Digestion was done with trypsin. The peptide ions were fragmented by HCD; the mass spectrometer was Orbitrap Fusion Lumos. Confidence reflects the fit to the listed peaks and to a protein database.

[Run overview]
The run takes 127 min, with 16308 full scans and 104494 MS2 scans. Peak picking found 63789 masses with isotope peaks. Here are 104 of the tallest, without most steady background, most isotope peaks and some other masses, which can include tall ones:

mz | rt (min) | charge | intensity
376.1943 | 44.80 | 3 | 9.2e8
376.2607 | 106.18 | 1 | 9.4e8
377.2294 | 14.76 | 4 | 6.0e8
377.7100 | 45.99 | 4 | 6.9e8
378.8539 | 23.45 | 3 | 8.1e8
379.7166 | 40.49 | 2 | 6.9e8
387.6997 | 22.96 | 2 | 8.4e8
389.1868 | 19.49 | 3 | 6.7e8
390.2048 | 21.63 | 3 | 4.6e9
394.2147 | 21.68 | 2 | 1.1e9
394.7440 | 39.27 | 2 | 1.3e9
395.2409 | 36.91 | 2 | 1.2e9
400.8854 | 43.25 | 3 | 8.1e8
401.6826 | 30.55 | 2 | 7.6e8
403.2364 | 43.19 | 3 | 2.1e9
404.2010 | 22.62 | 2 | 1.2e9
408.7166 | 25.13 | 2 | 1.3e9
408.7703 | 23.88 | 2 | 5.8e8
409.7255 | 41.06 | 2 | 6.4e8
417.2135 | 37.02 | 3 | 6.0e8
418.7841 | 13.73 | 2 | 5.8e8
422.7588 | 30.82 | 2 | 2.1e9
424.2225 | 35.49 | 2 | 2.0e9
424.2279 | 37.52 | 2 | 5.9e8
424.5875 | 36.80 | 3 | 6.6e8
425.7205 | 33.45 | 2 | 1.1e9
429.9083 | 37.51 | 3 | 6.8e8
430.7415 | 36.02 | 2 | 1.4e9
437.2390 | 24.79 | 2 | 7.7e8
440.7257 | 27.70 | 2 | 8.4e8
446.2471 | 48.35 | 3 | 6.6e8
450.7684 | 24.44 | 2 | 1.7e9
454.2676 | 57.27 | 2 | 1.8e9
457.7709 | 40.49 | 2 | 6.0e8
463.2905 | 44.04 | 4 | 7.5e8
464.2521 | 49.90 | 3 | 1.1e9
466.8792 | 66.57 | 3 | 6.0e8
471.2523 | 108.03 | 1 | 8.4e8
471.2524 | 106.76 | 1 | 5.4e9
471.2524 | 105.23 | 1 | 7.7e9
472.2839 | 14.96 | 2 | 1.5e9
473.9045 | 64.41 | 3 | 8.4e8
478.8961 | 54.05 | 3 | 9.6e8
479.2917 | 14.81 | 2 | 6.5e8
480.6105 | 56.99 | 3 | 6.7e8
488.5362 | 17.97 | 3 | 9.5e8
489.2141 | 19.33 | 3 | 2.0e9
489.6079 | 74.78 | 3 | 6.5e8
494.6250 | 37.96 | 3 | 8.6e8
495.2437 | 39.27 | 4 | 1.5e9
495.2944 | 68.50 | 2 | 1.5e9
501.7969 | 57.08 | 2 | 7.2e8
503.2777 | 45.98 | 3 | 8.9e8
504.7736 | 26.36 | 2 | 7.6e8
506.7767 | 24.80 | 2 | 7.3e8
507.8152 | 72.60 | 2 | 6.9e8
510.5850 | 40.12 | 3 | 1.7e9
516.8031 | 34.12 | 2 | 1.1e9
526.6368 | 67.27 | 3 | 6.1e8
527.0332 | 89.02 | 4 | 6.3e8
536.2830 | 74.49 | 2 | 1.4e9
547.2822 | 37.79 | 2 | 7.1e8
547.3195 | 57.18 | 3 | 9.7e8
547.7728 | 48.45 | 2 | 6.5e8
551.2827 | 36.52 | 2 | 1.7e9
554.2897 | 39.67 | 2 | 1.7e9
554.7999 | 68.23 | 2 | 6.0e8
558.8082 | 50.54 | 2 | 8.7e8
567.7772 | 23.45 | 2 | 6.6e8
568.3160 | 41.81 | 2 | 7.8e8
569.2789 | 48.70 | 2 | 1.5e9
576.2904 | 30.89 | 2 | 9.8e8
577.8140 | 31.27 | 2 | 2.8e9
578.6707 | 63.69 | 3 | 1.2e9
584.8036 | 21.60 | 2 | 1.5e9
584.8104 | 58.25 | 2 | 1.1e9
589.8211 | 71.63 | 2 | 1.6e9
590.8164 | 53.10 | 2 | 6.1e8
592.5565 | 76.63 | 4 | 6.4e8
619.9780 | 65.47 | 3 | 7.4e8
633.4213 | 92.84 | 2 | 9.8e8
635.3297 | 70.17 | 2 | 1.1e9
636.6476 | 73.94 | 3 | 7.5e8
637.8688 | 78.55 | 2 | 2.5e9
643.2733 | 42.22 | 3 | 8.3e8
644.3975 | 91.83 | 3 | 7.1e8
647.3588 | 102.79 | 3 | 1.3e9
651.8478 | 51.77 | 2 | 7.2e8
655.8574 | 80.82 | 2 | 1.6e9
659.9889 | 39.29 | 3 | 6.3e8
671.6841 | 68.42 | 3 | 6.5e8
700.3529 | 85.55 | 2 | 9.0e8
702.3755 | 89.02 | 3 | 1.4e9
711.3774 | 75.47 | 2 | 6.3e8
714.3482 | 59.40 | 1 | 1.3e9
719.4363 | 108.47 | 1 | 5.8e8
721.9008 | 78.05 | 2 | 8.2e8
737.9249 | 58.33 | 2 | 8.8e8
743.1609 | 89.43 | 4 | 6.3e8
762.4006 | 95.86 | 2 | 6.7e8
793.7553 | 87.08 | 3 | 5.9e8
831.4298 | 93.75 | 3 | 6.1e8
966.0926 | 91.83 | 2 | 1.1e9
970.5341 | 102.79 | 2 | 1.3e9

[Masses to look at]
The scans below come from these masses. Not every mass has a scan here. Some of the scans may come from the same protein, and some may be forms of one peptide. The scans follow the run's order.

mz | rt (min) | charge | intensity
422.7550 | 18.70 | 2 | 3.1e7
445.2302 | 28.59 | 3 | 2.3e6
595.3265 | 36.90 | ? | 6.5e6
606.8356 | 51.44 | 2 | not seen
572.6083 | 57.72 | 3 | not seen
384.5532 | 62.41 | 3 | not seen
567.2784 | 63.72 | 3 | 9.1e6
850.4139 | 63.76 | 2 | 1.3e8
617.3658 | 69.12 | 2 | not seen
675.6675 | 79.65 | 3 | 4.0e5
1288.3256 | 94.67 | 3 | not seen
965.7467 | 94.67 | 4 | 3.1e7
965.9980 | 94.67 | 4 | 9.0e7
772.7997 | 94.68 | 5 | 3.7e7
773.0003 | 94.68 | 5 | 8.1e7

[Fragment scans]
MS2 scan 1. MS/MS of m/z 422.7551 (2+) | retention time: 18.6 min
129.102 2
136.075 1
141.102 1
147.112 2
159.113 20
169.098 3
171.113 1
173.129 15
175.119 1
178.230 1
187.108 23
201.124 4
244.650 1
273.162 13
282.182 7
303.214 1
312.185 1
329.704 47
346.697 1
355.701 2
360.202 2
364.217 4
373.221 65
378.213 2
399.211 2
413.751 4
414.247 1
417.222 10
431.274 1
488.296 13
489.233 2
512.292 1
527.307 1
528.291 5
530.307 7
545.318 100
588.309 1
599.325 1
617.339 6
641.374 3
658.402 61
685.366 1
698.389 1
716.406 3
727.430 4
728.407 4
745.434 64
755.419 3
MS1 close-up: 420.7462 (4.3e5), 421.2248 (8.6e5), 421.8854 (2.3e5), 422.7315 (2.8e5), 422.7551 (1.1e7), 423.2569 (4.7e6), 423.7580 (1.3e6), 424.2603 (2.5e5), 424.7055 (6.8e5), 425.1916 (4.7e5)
Peak assignments: 147.112 -> y1, 303.214 -> y2, 431.274 -> y3, 488.296 -> y4, 244.650 -> y4^2, 545.318 -> y5, 273.162 -> y5^2, 658.402 -> y6, 329.704 -> y6^2, 745.434 -> y7, 373.221 -> y7^2, 187.108 -> b2, 129.102 -> y1-18, 528.291 -> y5-17, 641.374 -> y6-17, 727.430 -> y7-18, 728.407 -> y7-17, 364.217 -> y7-18^2, 169.098 -> b2-18, 282.182 -> b3-18, 159.113 -> a2, 413.751 -> precursor-18^2, 171.113 -> int(LG), 173.129 -> int(SL-28), 201.124 -> int(SL), 399.211 -> int(GGQR)
Interpretation: VSLGGQRK 99%

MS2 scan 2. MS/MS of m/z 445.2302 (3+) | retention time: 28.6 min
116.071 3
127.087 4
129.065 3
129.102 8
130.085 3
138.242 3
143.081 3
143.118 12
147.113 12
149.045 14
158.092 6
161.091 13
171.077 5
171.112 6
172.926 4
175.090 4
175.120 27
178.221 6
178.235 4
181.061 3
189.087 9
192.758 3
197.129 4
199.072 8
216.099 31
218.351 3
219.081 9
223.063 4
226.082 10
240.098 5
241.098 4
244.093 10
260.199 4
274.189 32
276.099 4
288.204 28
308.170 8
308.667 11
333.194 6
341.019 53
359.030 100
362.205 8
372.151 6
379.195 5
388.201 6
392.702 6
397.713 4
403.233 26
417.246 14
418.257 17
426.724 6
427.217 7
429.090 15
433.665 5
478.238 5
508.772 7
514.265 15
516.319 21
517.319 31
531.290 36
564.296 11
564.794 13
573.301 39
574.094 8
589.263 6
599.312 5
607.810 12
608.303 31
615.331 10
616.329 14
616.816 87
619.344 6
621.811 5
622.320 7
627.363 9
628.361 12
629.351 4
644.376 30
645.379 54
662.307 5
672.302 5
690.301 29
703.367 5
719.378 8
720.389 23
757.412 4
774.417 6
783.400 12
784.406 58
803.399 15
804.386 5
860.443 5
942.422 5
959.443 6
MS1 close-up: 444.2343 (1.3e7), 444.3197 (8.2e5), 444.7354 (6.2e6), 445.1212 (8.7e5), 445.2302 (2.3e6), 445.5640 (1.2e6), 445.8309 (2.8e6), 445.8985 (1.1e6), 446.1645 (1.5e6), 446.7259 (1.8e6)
Peak assignments: 175.120 -> y1, 274.189 -> y2, 403.233 -> y3, 531.290 -> y4, 644.376 -> y5, 860.443 -> y7, 508.772 -> y8^2, 573.301 -> y9^2, 616.816 -> y10^2, 189.087 -> b2, 690.301 -> b6, 803.399 -> b7, 158.092 -> y1-17, 514.265 -> y4-17, 564.296 -> y9-18^2, 564.794 -> y9-17^2, 607.810 -> y10-18^2, 608.303 -> y10-17^2, 171.077 -> b2-18, 672.302 -> b6-18, 161.091 -> a2
Interpretation: TSERSELQEVR 99%

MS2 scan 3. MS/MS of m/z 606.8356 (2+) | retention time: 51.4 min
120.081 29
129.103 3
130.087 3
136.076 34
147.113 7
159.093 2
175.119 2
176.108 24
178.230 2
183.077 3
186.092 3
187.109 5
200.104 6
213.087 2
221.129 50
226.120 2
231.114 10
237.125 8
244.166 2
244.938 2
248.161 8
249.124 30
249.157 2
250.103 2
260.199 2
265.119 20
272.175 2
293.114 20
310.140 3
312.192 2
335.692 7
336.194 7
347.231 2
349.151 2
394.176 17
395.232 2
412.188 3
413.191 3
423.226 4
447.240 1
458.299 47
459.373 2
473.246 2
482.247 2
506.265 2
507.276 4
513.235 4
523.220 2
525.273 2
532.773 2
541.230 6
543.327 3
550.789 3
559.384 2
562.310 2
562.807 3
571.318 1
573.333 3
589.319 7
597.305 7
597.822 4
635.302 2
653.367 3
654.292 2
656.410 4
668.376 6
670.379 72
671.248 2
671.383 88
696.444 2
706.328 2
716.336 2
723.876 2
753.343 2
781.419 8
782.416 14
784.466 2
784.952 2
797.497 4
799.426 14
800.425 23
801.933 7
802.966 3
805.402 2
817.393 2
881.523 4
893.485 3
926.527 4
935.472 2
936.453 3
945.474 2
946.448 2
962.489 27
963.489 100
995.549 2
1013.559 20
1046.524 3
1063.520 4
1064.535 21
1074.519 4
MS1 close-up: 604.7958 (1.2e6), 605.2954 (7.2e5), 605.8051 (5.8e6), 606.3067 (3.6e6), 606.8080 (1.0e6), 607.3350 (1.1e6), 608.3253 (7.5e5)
Peak assignments: 147.113 -> y1, 260.199 -> y2, 347.231 -> y3, 559.384 -> y5, 696.444 -> y6, 797.497 -> y7, 926.527 -> y8, 1013.559 -> y9, 507.276 -> y9^2, 571.318 -> y10^2, 200.104 -> b2, 654.292 -> b6, 753.343 -> b7, 129.103 -> y1-18, 130.087 -> y1-17, 995.549 -> y9-18, 562.310 -> y10-18^2, 562.807 -> y10-17^2, 183.077 -> b2-17, 935.472 -> b9-18, 936.453 -> b9-17, 525.273 -> b10-17^2, 597.822 -> precursor-18^2
Interpretation: AQSETHVLSIK 90%

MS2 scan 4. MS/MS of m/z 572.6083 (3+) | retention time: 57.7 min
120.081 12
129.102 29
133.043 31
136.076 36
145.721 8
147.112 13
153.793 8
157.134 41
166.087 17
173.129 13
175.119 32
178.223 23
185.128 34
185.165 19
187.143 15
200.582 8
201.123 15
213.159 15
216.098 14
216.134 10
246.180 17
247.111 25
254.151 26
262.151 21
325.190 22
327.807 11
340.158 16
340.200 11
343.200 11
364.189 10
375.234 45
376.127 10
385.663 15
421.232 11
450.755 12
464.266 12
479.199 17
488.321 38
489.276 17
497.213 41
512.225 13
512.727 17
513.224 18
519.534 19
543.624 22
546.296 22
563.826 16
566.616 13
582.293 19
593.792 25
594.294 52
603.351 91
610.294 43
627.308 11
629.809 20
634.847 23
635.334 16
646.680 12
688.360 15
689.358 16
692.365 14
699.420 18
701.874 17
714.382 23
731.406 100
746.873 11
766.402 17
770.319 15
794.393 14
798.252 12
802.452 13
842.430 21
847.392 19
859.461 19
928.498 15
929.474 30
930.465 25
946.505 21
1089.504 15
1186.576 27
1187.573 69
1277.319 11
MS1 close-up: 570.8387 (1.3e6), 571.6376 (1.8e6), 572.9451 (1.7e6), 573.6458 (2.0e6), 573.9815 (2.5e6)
Peak assignments: 175.119 -> y1, 262.151 -> y2, 375.234 -> y3, 488.321 -> y4, 603.351 -> y5, 731.406 -> y6, 859.461 -> y7, 946.505 -> y8, 247.111 -> b2, 497.213 -> b4, 610.294 -> b5, 770.319 -> b6, 714.382 -> y6-17, 842.430 -> y7-17, 421.232 -> y7-18^2, 928.498 -> y8-18, 929.474 -> y8-17, 1089.504 -> y9-17, 479.199 -> b4-18, 546.296 -> b5-64, 582.293 -> a5, 364.189 -> int(SYI), 376.127 -> int(C(+57.02)SQ), 133.043 -> imm(C(cam)), 136.076 -> imm(Y)
Interpretation: VM(+15.99)SYIC(+57.02)SQQDILSR 99%

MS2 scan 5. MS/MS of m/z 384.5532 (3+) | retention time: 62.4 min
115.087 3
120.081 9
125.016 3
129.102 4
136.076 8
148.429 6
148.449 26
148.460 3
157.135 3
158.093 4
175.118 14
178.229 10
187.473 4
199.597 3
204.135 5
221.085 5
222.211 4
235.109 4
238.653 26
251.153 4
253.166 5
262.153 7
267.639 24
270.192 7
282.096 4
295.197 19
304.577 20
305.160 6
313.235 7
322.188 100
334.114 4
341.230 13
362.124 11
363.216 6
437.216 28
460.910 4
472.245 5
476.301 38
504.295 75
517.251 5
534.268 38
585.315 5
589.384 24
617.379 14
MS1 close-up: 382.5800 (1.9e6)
Peak assignments: 175.118 -> y1, 322.188 -> y2, 437.216 -> y3, 534.268 -> y4, 267.639 -> y4^2, 270.192 -> b2, 341.230 -> b3, 504.295 -> b4, 617.379 -> b5, 158.093 -> y1-17, 305.160 -> y2-17, 253.166 -> b2-17, 313.235 -> a3, 476.301 -> a4, 589.384 -> a5, 235.109 -> int(AY), 120.081 -> imm(F), 136.076 -> imm(Y)
Interpretation: LRAYLPDFR picked at isotope +1 99%

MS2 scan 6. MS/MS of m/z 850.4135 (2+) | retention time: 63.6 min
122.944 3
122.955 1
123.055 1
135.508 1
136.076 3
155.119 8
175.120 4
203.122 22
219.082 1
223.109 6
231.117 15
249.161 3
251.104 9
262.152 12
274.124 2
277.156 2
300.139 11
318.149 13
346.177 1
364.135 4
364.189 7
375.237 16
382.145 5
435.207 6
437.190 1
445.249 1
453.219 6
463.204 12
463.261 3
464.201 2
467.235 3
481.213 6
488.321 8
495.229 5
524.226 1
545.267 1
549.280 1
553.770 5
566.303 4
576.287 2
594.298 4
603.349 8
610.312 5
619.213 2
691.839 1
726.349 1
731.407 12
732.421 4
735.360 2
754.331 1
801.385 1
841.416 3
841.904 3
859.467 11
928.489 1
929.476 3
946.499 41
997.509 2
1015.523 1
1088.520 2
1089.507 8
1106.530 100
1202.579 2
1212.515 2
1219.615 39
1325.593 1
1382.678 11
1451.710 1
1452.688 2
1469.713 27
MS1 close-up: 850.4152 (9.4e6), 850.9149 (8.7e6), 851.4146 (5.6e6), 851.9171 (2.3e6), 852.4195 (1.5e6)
Relative to scan 4, this peptide measures about 15.99 Da lighter. The peaks in common include scan 4's y1, y2, y3, y4, y5, y6, y7 and y8. Shifted by that mass: scan 4's b2 to 231.117, b4 to 481.213, b5 to 594.298, b6 to 754.331.
Peak assignments: 175.120 -> y1, 262.152 -> y2, 375.237 -> y3, 488.321 -> y4, 603.349 -> y5, 731.407 -> y6, 859.467 -> y7, 946.499 -> y8, 1106.530 -> y9, 553.770 -> y9^2, 1219.615 -> y10, 610.312 -> y10^2, 1382.678 -> y11, 691.839 -> y11^2, 1469.713 -> y12, 735.360 -> y12^2, 231.117 -> b2, 318.149 -> b3, 481.213 -> b4, 594.298 -> b5, 754.331 -> b6, 1212.515 -> b10, 1325.593 -> b11, 928.489 -> y8-18, 929.476 -> y8-17, 1088.520 -> y9-18, 1089.507 -> y9-17, 1202.579 -> y10-17, 1451.710 -> y12-18, 1452.688 -> y12-17, 726.349 -> y12-18^2, 300.139 -> b3-18, 463.204 -> b4-18, 576.287 -> b5-18, 203.122 -> a2, 453.219 -> a4, 566.303 -> a5, 841.416 -> precursor-18^2, 841.904 -> precursor-17^2, 219.082 -> int(MS), 223.109 -> int(SY-28), 249.161 -> int(YI-28), 251.104 -> int(SY), 274.124 -> int(IC(+57.02)), 277.156 -> int(YI), 346.177 -> int(SYI-18), 364.135 -> int(MSY-18), 364.189 -> int(SYI), 382.145 -> int(MSY), 437.190 -> int(YIC(+57.02)), 495.229 -> int(MSYI), 136.076 -> imm(Y)
Interpretation: VMSYIC(+57.02)SQQDILSR 99%

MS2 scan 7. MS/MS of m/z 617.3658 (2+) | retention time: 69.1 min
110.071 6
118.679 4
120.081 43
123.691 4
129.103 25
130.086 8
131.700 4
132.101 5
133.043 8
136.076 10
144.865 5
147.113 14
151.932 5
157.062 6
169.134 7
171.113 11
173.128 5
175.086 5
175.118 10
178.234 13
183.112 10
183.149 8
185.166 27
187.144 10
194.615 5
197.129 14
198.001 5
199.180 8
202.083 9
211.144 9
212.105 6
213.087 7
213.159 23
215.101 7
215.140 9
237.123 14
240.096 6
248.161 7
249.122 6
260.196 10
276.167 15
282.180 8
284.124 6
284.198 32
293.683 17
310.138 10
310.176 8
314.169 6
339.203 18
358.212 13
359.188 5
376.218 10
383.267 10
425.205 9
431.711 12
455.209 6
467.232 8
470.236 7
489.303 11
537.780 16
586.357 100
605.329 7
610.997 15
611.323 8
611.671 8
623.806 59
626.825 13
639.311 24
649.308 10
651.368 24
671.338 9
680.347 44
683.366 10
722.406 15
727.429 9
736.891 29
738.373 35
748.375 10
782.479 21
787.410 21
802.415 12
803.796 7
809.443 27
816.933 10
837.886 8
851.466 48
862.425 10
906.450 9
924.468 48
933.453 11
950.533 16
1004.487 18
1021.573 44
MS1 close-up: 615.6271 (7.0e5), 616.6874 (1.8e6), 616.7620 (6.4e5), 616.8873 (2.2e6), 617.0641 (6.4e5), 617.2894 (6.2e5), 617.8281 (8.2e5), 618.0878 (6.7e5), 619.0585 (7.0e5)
Peak assignments: 175.118 -> y1, 639.311 -> y5, 738.373 -> y6, 851.466 -> y7, 950.533 -> y8, 1021.573 -> y9, 213.159 -> b2, 284.198 -> b3, 383.267 -> b4, 185.166 -> a2, 136.076 -> imm(Y)
Interpretation: LVAVLVYTAER 99%

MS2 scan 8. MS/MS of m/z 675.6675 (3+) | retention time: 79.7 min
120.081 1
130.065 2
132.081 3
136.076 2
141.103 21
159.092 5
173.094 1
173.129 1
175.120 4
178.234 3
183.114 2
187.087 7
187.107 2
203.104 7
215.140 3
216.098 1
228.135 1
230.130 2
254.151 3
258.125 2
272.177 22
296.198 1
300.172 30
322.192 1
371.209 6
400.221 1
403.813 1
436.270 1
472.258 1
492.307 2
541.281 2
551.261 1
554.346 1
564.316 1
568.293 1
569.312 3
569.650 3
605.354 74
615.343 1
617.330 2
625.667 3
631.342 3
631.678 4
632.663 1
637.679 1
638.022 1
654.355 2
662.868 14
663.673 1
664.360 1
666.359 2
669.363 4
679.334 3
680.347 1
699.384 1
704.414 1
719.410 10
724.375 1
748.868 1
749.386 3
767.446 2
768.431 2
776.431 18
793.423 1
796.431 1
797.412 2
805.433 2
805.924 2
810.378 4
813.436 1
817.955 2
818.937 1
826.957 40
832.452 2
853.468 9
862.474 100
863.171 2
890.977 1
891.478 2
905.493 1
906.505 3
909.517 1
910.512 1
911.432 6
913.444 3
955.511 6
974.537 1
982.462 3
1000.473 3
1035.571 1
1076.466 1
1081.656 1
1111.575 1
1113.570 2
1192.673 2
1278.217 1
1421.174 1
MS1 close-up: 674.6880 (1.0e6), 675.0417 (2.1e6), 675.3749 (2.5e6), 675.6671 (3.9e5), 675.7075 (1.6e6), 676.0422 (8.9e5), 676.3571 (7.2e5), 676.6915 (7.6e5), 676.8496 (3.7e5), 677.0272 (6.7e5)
Peak assignments: 175.120 -> y1, 322.192 -> y2, 564.316 -> y4, 679.334 -> y5, 810.378 -> y6, 911.432 -> y7, 554.346 -> b5, 669.363 -> b6, 913.444 -> b8, 1000.473 -> b9, 1113.570 -> b10, 982.462 -> b9-18, 120.081 -> imm(F)
Interpretation: RVNALDEDSLTMDLEFR picked at isotope +1 90%

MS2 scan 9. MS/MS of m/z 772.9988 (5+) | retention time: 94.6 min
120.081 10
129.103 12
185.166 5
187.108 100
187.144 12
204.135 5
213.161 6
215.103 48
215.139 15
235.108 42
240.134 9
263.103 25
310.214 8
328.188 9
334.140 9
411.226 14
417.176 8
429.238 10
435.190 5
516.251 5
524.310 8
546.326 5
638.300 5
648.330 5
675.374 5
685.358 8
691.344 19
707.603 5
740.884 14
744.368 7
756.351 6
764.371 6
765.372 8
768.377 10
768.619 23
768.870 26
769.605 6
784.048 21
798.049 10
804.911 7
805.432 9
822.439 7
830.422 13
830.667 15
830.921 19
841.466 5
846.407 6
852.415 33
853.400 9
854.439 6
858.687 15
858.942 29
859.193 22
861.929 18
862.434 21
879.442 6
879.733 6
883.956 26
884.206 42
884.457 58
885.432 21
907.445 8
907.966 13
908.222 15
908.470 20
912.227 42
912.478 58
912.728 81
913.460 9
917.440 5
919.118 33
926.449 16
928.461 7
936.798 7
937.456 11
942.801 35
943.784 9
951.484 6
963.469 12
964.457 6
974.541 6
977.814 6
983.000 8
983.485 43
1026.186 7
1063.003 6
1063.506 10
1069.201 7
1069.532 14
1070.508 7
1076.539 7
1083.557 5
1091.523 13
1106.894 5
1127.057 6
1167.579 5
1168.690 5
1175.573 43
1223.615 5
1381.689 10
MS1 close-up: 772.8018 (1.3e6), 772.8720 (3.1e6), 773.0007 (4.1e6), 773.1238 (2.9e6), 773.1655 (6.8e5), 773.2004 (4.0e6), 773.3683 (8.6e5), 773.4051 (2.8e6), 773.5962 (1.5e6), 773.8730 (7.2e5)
Peak assignments: 963.469 -> y7, 1076.539 -> y8, 1223.615 -> y9, 1381.689 -> y11, 691.344 -> y11^2, 740.884 -> y12^2, 804.911 -> y13^2, 861.929 -> y14^2, 926.449 -> y15^2, 983.000 -> y16^2, 1063.003 -> y17^2, 1091.523 -> y18^2, 1127.057 -> y19^2, 1175.573 -> y20^2, 784.048 -> y20^3, 917.440 -> y24^3, 983.485 -> y26^3, 1026.186 -> y27^3, 1069.201 -> y28^3, 1106.894 -> y29^3, 215.103 -> b2, 328.188 -> b3, 429.238 -> b4, 129.103 -> y1-18, 411.226 -> b4-18, 524.310 -> b5-18, 187.108 -> a2, 120.081 -> imm(F), 862.434 -> y14^2+i, 1063.506 -> y17^2+i, 1069.532 -> y28^3+i
Interpretation: DVLTIIEKPTGSKQPAGC(+57.02)LENQVSAFLEEIC(+57.02)REK picked at isotope +1 95% / DVLTIIEKPTGSKQ(+0.98)PAGC(+57.02)LENQVSAFLEEIC(+57.02)REK 5%
Deamidation and a 13C precursor both add about 1 Da.

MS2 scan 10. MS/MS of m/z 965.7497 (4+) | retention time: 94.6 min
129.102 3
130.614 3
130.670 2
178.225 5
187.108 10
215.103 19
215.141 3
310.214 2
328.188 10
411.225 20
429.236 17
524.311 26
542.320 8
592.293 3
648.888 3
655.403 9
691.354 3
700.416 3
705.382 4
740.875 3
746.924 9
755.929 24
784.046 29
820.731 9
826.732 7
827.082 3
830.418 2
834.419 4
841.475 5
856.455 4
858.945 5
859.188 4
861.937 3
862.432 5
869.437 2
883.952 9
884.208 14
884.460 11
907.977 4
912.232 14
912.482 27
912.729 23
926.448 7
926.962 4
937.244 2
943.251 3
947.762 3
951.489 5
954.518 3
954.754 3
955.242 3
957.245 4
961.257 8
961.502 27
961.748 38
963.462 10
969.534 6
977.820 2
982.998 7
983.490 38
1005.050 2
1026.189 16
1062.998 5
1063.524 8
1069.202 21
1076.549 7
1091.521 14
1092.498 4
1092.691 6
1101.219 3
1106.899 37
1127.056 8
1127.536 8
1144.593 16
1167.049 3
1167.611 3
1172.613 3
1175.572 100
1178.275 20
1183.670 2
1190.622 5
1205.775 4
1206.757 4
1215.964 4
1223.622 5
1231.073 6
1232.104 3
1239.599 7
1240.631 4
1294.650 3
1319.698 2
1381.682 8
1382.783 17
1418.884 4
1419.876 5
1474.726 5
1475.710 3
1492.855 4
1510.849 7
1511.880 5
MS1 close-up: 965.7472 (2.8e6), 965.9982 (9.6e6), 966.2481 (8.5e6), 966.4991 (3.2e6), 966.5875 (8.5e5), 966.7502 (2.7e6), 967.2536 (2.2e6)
Peak assignments: 592.293 -> y4, 705.382 -> y5, 834.419 -> y6, 963.462 -> y7, 1076.549 -> y8, 1223.622 -> y9, 1294.650 -> y10, 1381.682 -> y11, 691.354 -> y11^2, 740.875 -> y12^2, 861.937 -> y14^2, 926.448 -> y15^2, 982.998 -> y16^2, 1062.998 -> y17^2, 1091.521 -> y18^2, 1127.056 -> y19^2, 1175.572 -> y20^2, 784.046 -> y20^3, 1239.599 -> y21^2, 826.732 -> y21^3, 869.437 -> y22^3, 1474.726 -> y26^2, 983.490 -> y26^3, 1026.189 -> y27^3, 1069.202 -> y28^3, 1106.899 -> y29^3, 1144.593 -> y30^3, 1178.275 -> y31^3, 883.952 -> y31^4, 1215.964 -> y32^3, 912.232 -> y32^4, 215.103 -> b2, 328.188 -> b3, 429.236 -> b4, 542.320 -> b5, 655.403 -> b6, 1382.783 -> b13, 1510.849 -> b14, 755.929 -> b14^2, 1005.050 -> b19^2, 1190.622 -> b22^2, 129.102 -> y1-18, 1167.049 -> y20-17^2, 1231.073 -> y21-17^2, 411.225 -> b4-18, 524.311 -> b5-18, 1492.855 -> b14-18, 746.924 -> b14-18^2, 187.108 -> a2, 961.257 -> precursor-18^4, 961.502 -> precursor-17^4, 215.141 -> int(LT), 862.432 -> y14^2+i, 884.208 -> y31^4+i, 884.460 -> y31^4+2i, 912.482 -> y32^4+i, 912.729 -> y32^4+2i, 961.748 -> precursor-17^4+i
Interpretation: DVLTIIEKPTGSKQPAGC(+57.02)LENQVSAFLEEIC(+57.02)REK 99%

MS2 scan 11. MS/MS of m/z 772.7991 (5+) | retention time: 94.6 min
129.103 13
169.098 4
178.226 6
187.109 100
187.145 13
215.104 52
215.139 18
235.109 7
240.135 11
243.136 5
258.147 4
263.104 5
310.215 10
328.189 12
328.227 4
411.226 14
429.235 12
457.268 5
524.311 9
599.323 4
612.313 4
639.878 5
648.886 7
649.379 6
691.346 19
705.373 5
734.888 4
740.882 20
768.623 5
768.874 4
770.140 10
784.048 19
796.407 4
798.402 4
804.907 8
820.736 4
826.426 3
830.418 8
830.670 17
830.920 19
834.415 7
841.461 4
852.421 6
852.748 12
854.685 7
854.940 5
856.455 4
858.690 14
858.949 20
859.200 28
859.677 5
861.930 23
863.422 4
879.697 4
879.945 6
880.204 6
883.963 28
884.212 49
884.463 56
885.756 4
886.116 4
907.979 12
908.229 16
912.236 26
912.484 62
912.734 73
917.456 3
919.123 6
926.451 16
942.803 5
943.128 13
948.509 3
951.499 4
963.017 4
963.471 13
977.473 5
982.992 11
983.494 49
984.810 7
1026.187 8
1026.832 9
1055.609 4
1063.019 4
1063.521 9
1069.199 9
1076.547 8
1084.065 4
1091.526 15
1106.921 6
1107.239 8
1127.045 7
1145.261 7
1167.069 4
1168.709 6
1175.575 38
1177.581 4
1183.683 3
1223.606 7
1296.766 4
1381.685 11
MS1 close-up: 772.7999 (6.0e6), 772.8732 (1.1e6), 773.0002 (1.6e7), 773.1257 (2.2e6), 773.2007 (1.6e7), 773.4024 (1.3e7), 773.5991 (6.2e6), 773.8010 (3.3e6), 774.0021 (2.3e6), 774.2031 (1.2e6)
The same neutral mass as scan 10, at another charge and at about the same time. The peaks in common include that scan's y17^2, y18^2, y19^2, y20^2, y20^3, y26^3, y27^3 and y28^3.
Peak assignments: 705.373 -> y5, 834.415 -> y6, 963.471 -> y7, 1076.547 -> y8, 1223.606 -> y9, 612.313 -> y9^2, 1381.685 -> y11, 691.346 -> y11^2, 740.882 -> y12^2, 804.907 -> y13^2, 861.930 -> y14^2, 926.451 -> y15^2, 982.992 -> y16^2, 1063.019 -> y17^2, 1091.526 -> y18^2, 1127.045 -> y19^2, 1175.575 -> y20^2, 784.048 -> y20^3, 917.456 -> y24^3, 983.494 -> y26^3, 1026.187 -> y27^3, 1069.199 -> y28^3, 215.104 -> b2, 328.189 -> b3, 429.235 -> b4, 948.509 -> b18^2, 129.103 -> y1-18, 258.147 -> y2-18, 796.407 -> y13-17^2, 1167.069 -> y20-17^2, 411.226 -> b4-18, 524.311 -> b5-18, 187.109 -> a2, 169.098 -> int(PA), 187.145 -> int(LT-28), 215.139 -> int(LT), 243.136 -> int(IE), 310.215 -> int(LTI-18), 328.227 -> int(LTI), 457.268 -> int(TIIE), 1063.521 -> y17^2+i
Interpretation: DVLTIIEKPTGSKQPAGC(+57.02)LENQVSAFLEEIC(+57.02)REK 99%

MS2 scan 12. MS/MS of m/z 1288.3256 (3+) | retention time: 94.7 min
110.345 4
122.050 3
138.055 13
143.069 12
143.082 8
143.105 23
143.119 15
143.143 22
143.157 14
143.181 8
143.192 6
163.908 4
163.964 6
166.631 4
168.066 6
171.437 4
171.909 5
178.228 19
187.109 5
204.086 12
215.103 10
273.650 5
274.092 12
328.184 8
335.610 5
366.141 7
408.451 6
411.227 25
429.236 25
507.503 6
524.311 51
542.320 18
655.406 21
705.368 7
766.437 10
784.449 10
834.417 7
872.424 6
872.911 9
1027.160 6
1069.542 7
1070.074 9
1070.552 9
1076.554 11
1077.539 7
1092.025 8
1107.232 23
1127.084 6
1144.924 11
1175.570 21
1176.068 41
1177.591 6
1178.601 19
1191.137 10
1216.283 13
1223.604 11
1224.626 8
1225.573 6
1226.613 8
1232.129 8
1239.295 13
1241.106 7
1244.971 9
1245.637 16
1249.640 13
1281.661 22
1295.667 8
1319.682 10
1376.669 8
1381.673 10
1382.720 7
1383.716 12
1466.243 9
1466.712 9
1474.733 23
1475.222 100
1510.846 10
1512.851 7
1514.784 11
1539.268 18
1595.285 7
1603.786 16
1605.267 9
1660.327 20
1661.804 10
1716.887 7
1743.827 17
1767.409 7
Peak assignments: 705.368 -> y5, 834.417 -> y6, 1076.554 -> y8, 1223.604 -> y9, 1381.673 -> y11, 1092.025 -> y18^2, 1176.068 -> y20^2, 1475.222 -> y26^2, 1539.268 -> y27^2, 1603.786 -> y28^2, 1660.327 -> y29^2, 1716.887 -> y30^2, 1767.409 -> y31^2, 1178.601 -> y31^3, 215.103 -> b2, 328.184 -> b3, 429.236 -> b4, 542.320 -> b5, 655.406 -> b6, 784.449 -> b7, 1510.846 -> b14, 1069.542 -> b20^2, 1127.084 -> b21^2, 1319.682 -> b25^2, 1466.712 -> y26-17^2, 1595.285 -> y28-17^2, 411.227 -> b4-18, 524.311 -> b5-18, 766.437 -> b7-18, 1232.129 -> b23-17^2, 187.109 -> a2, 1281.661 -> precursor-18^3
Interpretation: DVLTIIEKPTGSKQPAGC(+57.02)LEN(+0.98)QVSAFLEEIC(+57.02)REK picked at isotope +2 85% / something unlisted 15%

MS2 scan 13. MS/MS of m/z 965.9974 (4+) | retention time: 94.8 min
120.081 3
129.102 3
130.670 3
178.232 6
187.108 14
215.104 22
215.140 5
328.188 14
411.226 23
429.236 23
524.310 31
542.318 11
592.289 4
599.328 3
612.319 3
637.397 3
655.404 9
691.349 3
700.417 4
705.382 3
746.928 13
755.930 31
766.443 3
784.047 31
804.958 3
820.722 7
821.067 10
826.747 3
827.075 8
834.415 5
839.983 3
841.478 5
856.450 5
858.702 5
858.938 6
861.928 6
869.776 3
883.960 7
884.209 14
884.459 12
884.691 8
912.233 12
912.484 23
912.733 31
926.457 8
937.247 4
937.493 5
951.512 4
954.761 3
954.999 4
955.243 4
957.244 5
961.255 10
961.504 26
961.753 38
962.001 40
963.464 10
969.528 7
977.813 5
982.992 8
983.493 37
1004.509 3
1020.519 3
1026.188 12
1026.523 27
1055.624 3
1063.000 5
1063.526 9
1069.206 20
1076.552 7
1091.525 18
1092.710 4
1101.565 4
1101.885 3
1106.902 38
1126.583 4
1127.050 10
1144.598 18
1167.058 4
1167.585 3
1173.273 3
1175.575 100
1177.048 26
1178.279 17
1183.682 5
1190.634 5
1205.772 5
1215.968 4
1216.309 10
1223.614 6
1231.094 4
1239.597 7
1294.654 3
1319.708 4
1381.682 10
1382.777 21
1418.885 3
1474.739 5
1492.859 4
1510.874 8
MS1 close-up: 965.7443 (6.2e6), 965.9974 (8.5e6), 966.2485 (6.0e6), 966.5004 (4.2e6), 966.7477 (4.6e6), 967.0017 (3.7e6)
Peak assignments: 592.289 -> y4, 705.382 -> y5, 834.415 -> y6, 963.464 -> y7, 1076.552 -> y8, 1223.614 -> y9, 612.319 -> y9^2, 1294.654 -> y10, 1381.682 -> y11, 691.349 -> y11^2, 861.928 -> y14^2, 926.457 -> y15^2, 982.992 -> y16^2, 1063.000 -> y17^2, 1091.525 -> y18^2, 1127.050 -> y19^2, 1175.575 -> y20^2, 784.047 -> y20^3, 1239.597 -> y21^2, 826.747 -> y21^3, 1474.739 -> y26^2, 983.493 -> y26^3, 1026.188 -> y27^3, 1069.206 -> y28^3, 1106.902 -> y29^3, 1144.598 -> y30^3, 1178.279 -> y31^3, 883.960 -> y31^4, 1215.968 -> y32^3, 912.233 -> y32^4, 215.104 -> b2, 328.188 -> b3, 429.236 -> b4, 542.318 -> b5, 655.404 -> b6, 1382.777 -> b13, 1510.874 -> b14, 755.930 -> b14^2, 839.983 -> b16^2, 1126.583 -> b21^2, 1190.634 -> b22^2, 129.102 -> y1-18, 1167.058 -> y20-17^2, 1231.094 -> y21-17^2, 411.226 -> b4-18, 524.310 -> b5-18, 637.397 -> b6-18, 766.443 -> b7-18, 1492.859 -> b14-18, 746.928 -> b14-18^2, 187.108 -> a2, 961.255 -> precursor-18^4, 961.504 -> precursor-17^4, 215.140 -> int(LT), 120.081 -> imm(F), 827.075 -> y21^3+i, 884.209 -> y31^4+i, 884.459 -> y31^4+2i, 912.484 -> y32^4+i, 912.733 -> y32^4+2i, 961.753 -> precursor-17^4+i, 962.001 -> precursor-17^4+2i, 1026.523 -> y27^3+i, 1216.309 -> y32^3+i
Interpretation: DVLTIIEKPTGSKQPAGC(+57.02)LENQVSAFLEEIC(+57.02)REK picked at isotope +1 99%

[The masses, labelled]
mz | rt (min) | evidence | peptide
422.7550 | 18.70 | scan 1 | VSLGGQRK
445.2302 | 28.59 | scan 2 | TSERSELQEVR
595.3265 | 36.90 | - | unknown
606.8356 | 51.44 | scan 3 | AQSETHVLSIK
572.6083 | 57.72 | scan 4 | VM(+15.99)SYIC(+57.02)SQQDILSR
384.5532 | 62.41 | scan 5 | LRAYLPDFR picked at isotope +1
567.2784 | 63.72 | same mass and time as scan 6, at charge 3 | VMSYIC(+57.02)SQQDILSR
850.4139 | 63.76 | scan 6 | VMSYIC(+57.02)SQQDILSR
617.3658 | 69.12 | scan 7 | LVAVLVYTAER
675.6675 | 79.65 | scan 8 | RVNALDEDSLTMDLEFR picked at isotope +1
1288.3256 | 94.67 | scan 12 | DVLTIIEKPTGSKQPAGC(+57.02)LEN(+0.98)QVSAFLEEIC(+57.02)REK picked at isotope +2
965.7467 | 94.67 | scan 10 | DVLTIIEKPTGSKQPAGC(+57.02)LENQVSAFLEEIC(+57.02)REK
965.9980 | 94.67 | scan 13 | DVLTIIEKPTGSKQPAGC(+57.02)LENQVSAFLEEIC(+57.02)REK picked at isotope +1
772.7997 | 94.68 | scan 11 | DVLTIIEKPTGSKQPAGC(+57.02)LENQVSAFLEEIC(+57.02)REK
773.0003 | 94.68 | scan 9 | DVLTIIEKPTGSKQPAGC(+57.02)LENQVSAFLEEIC(+57.02)REK picked at isotope +1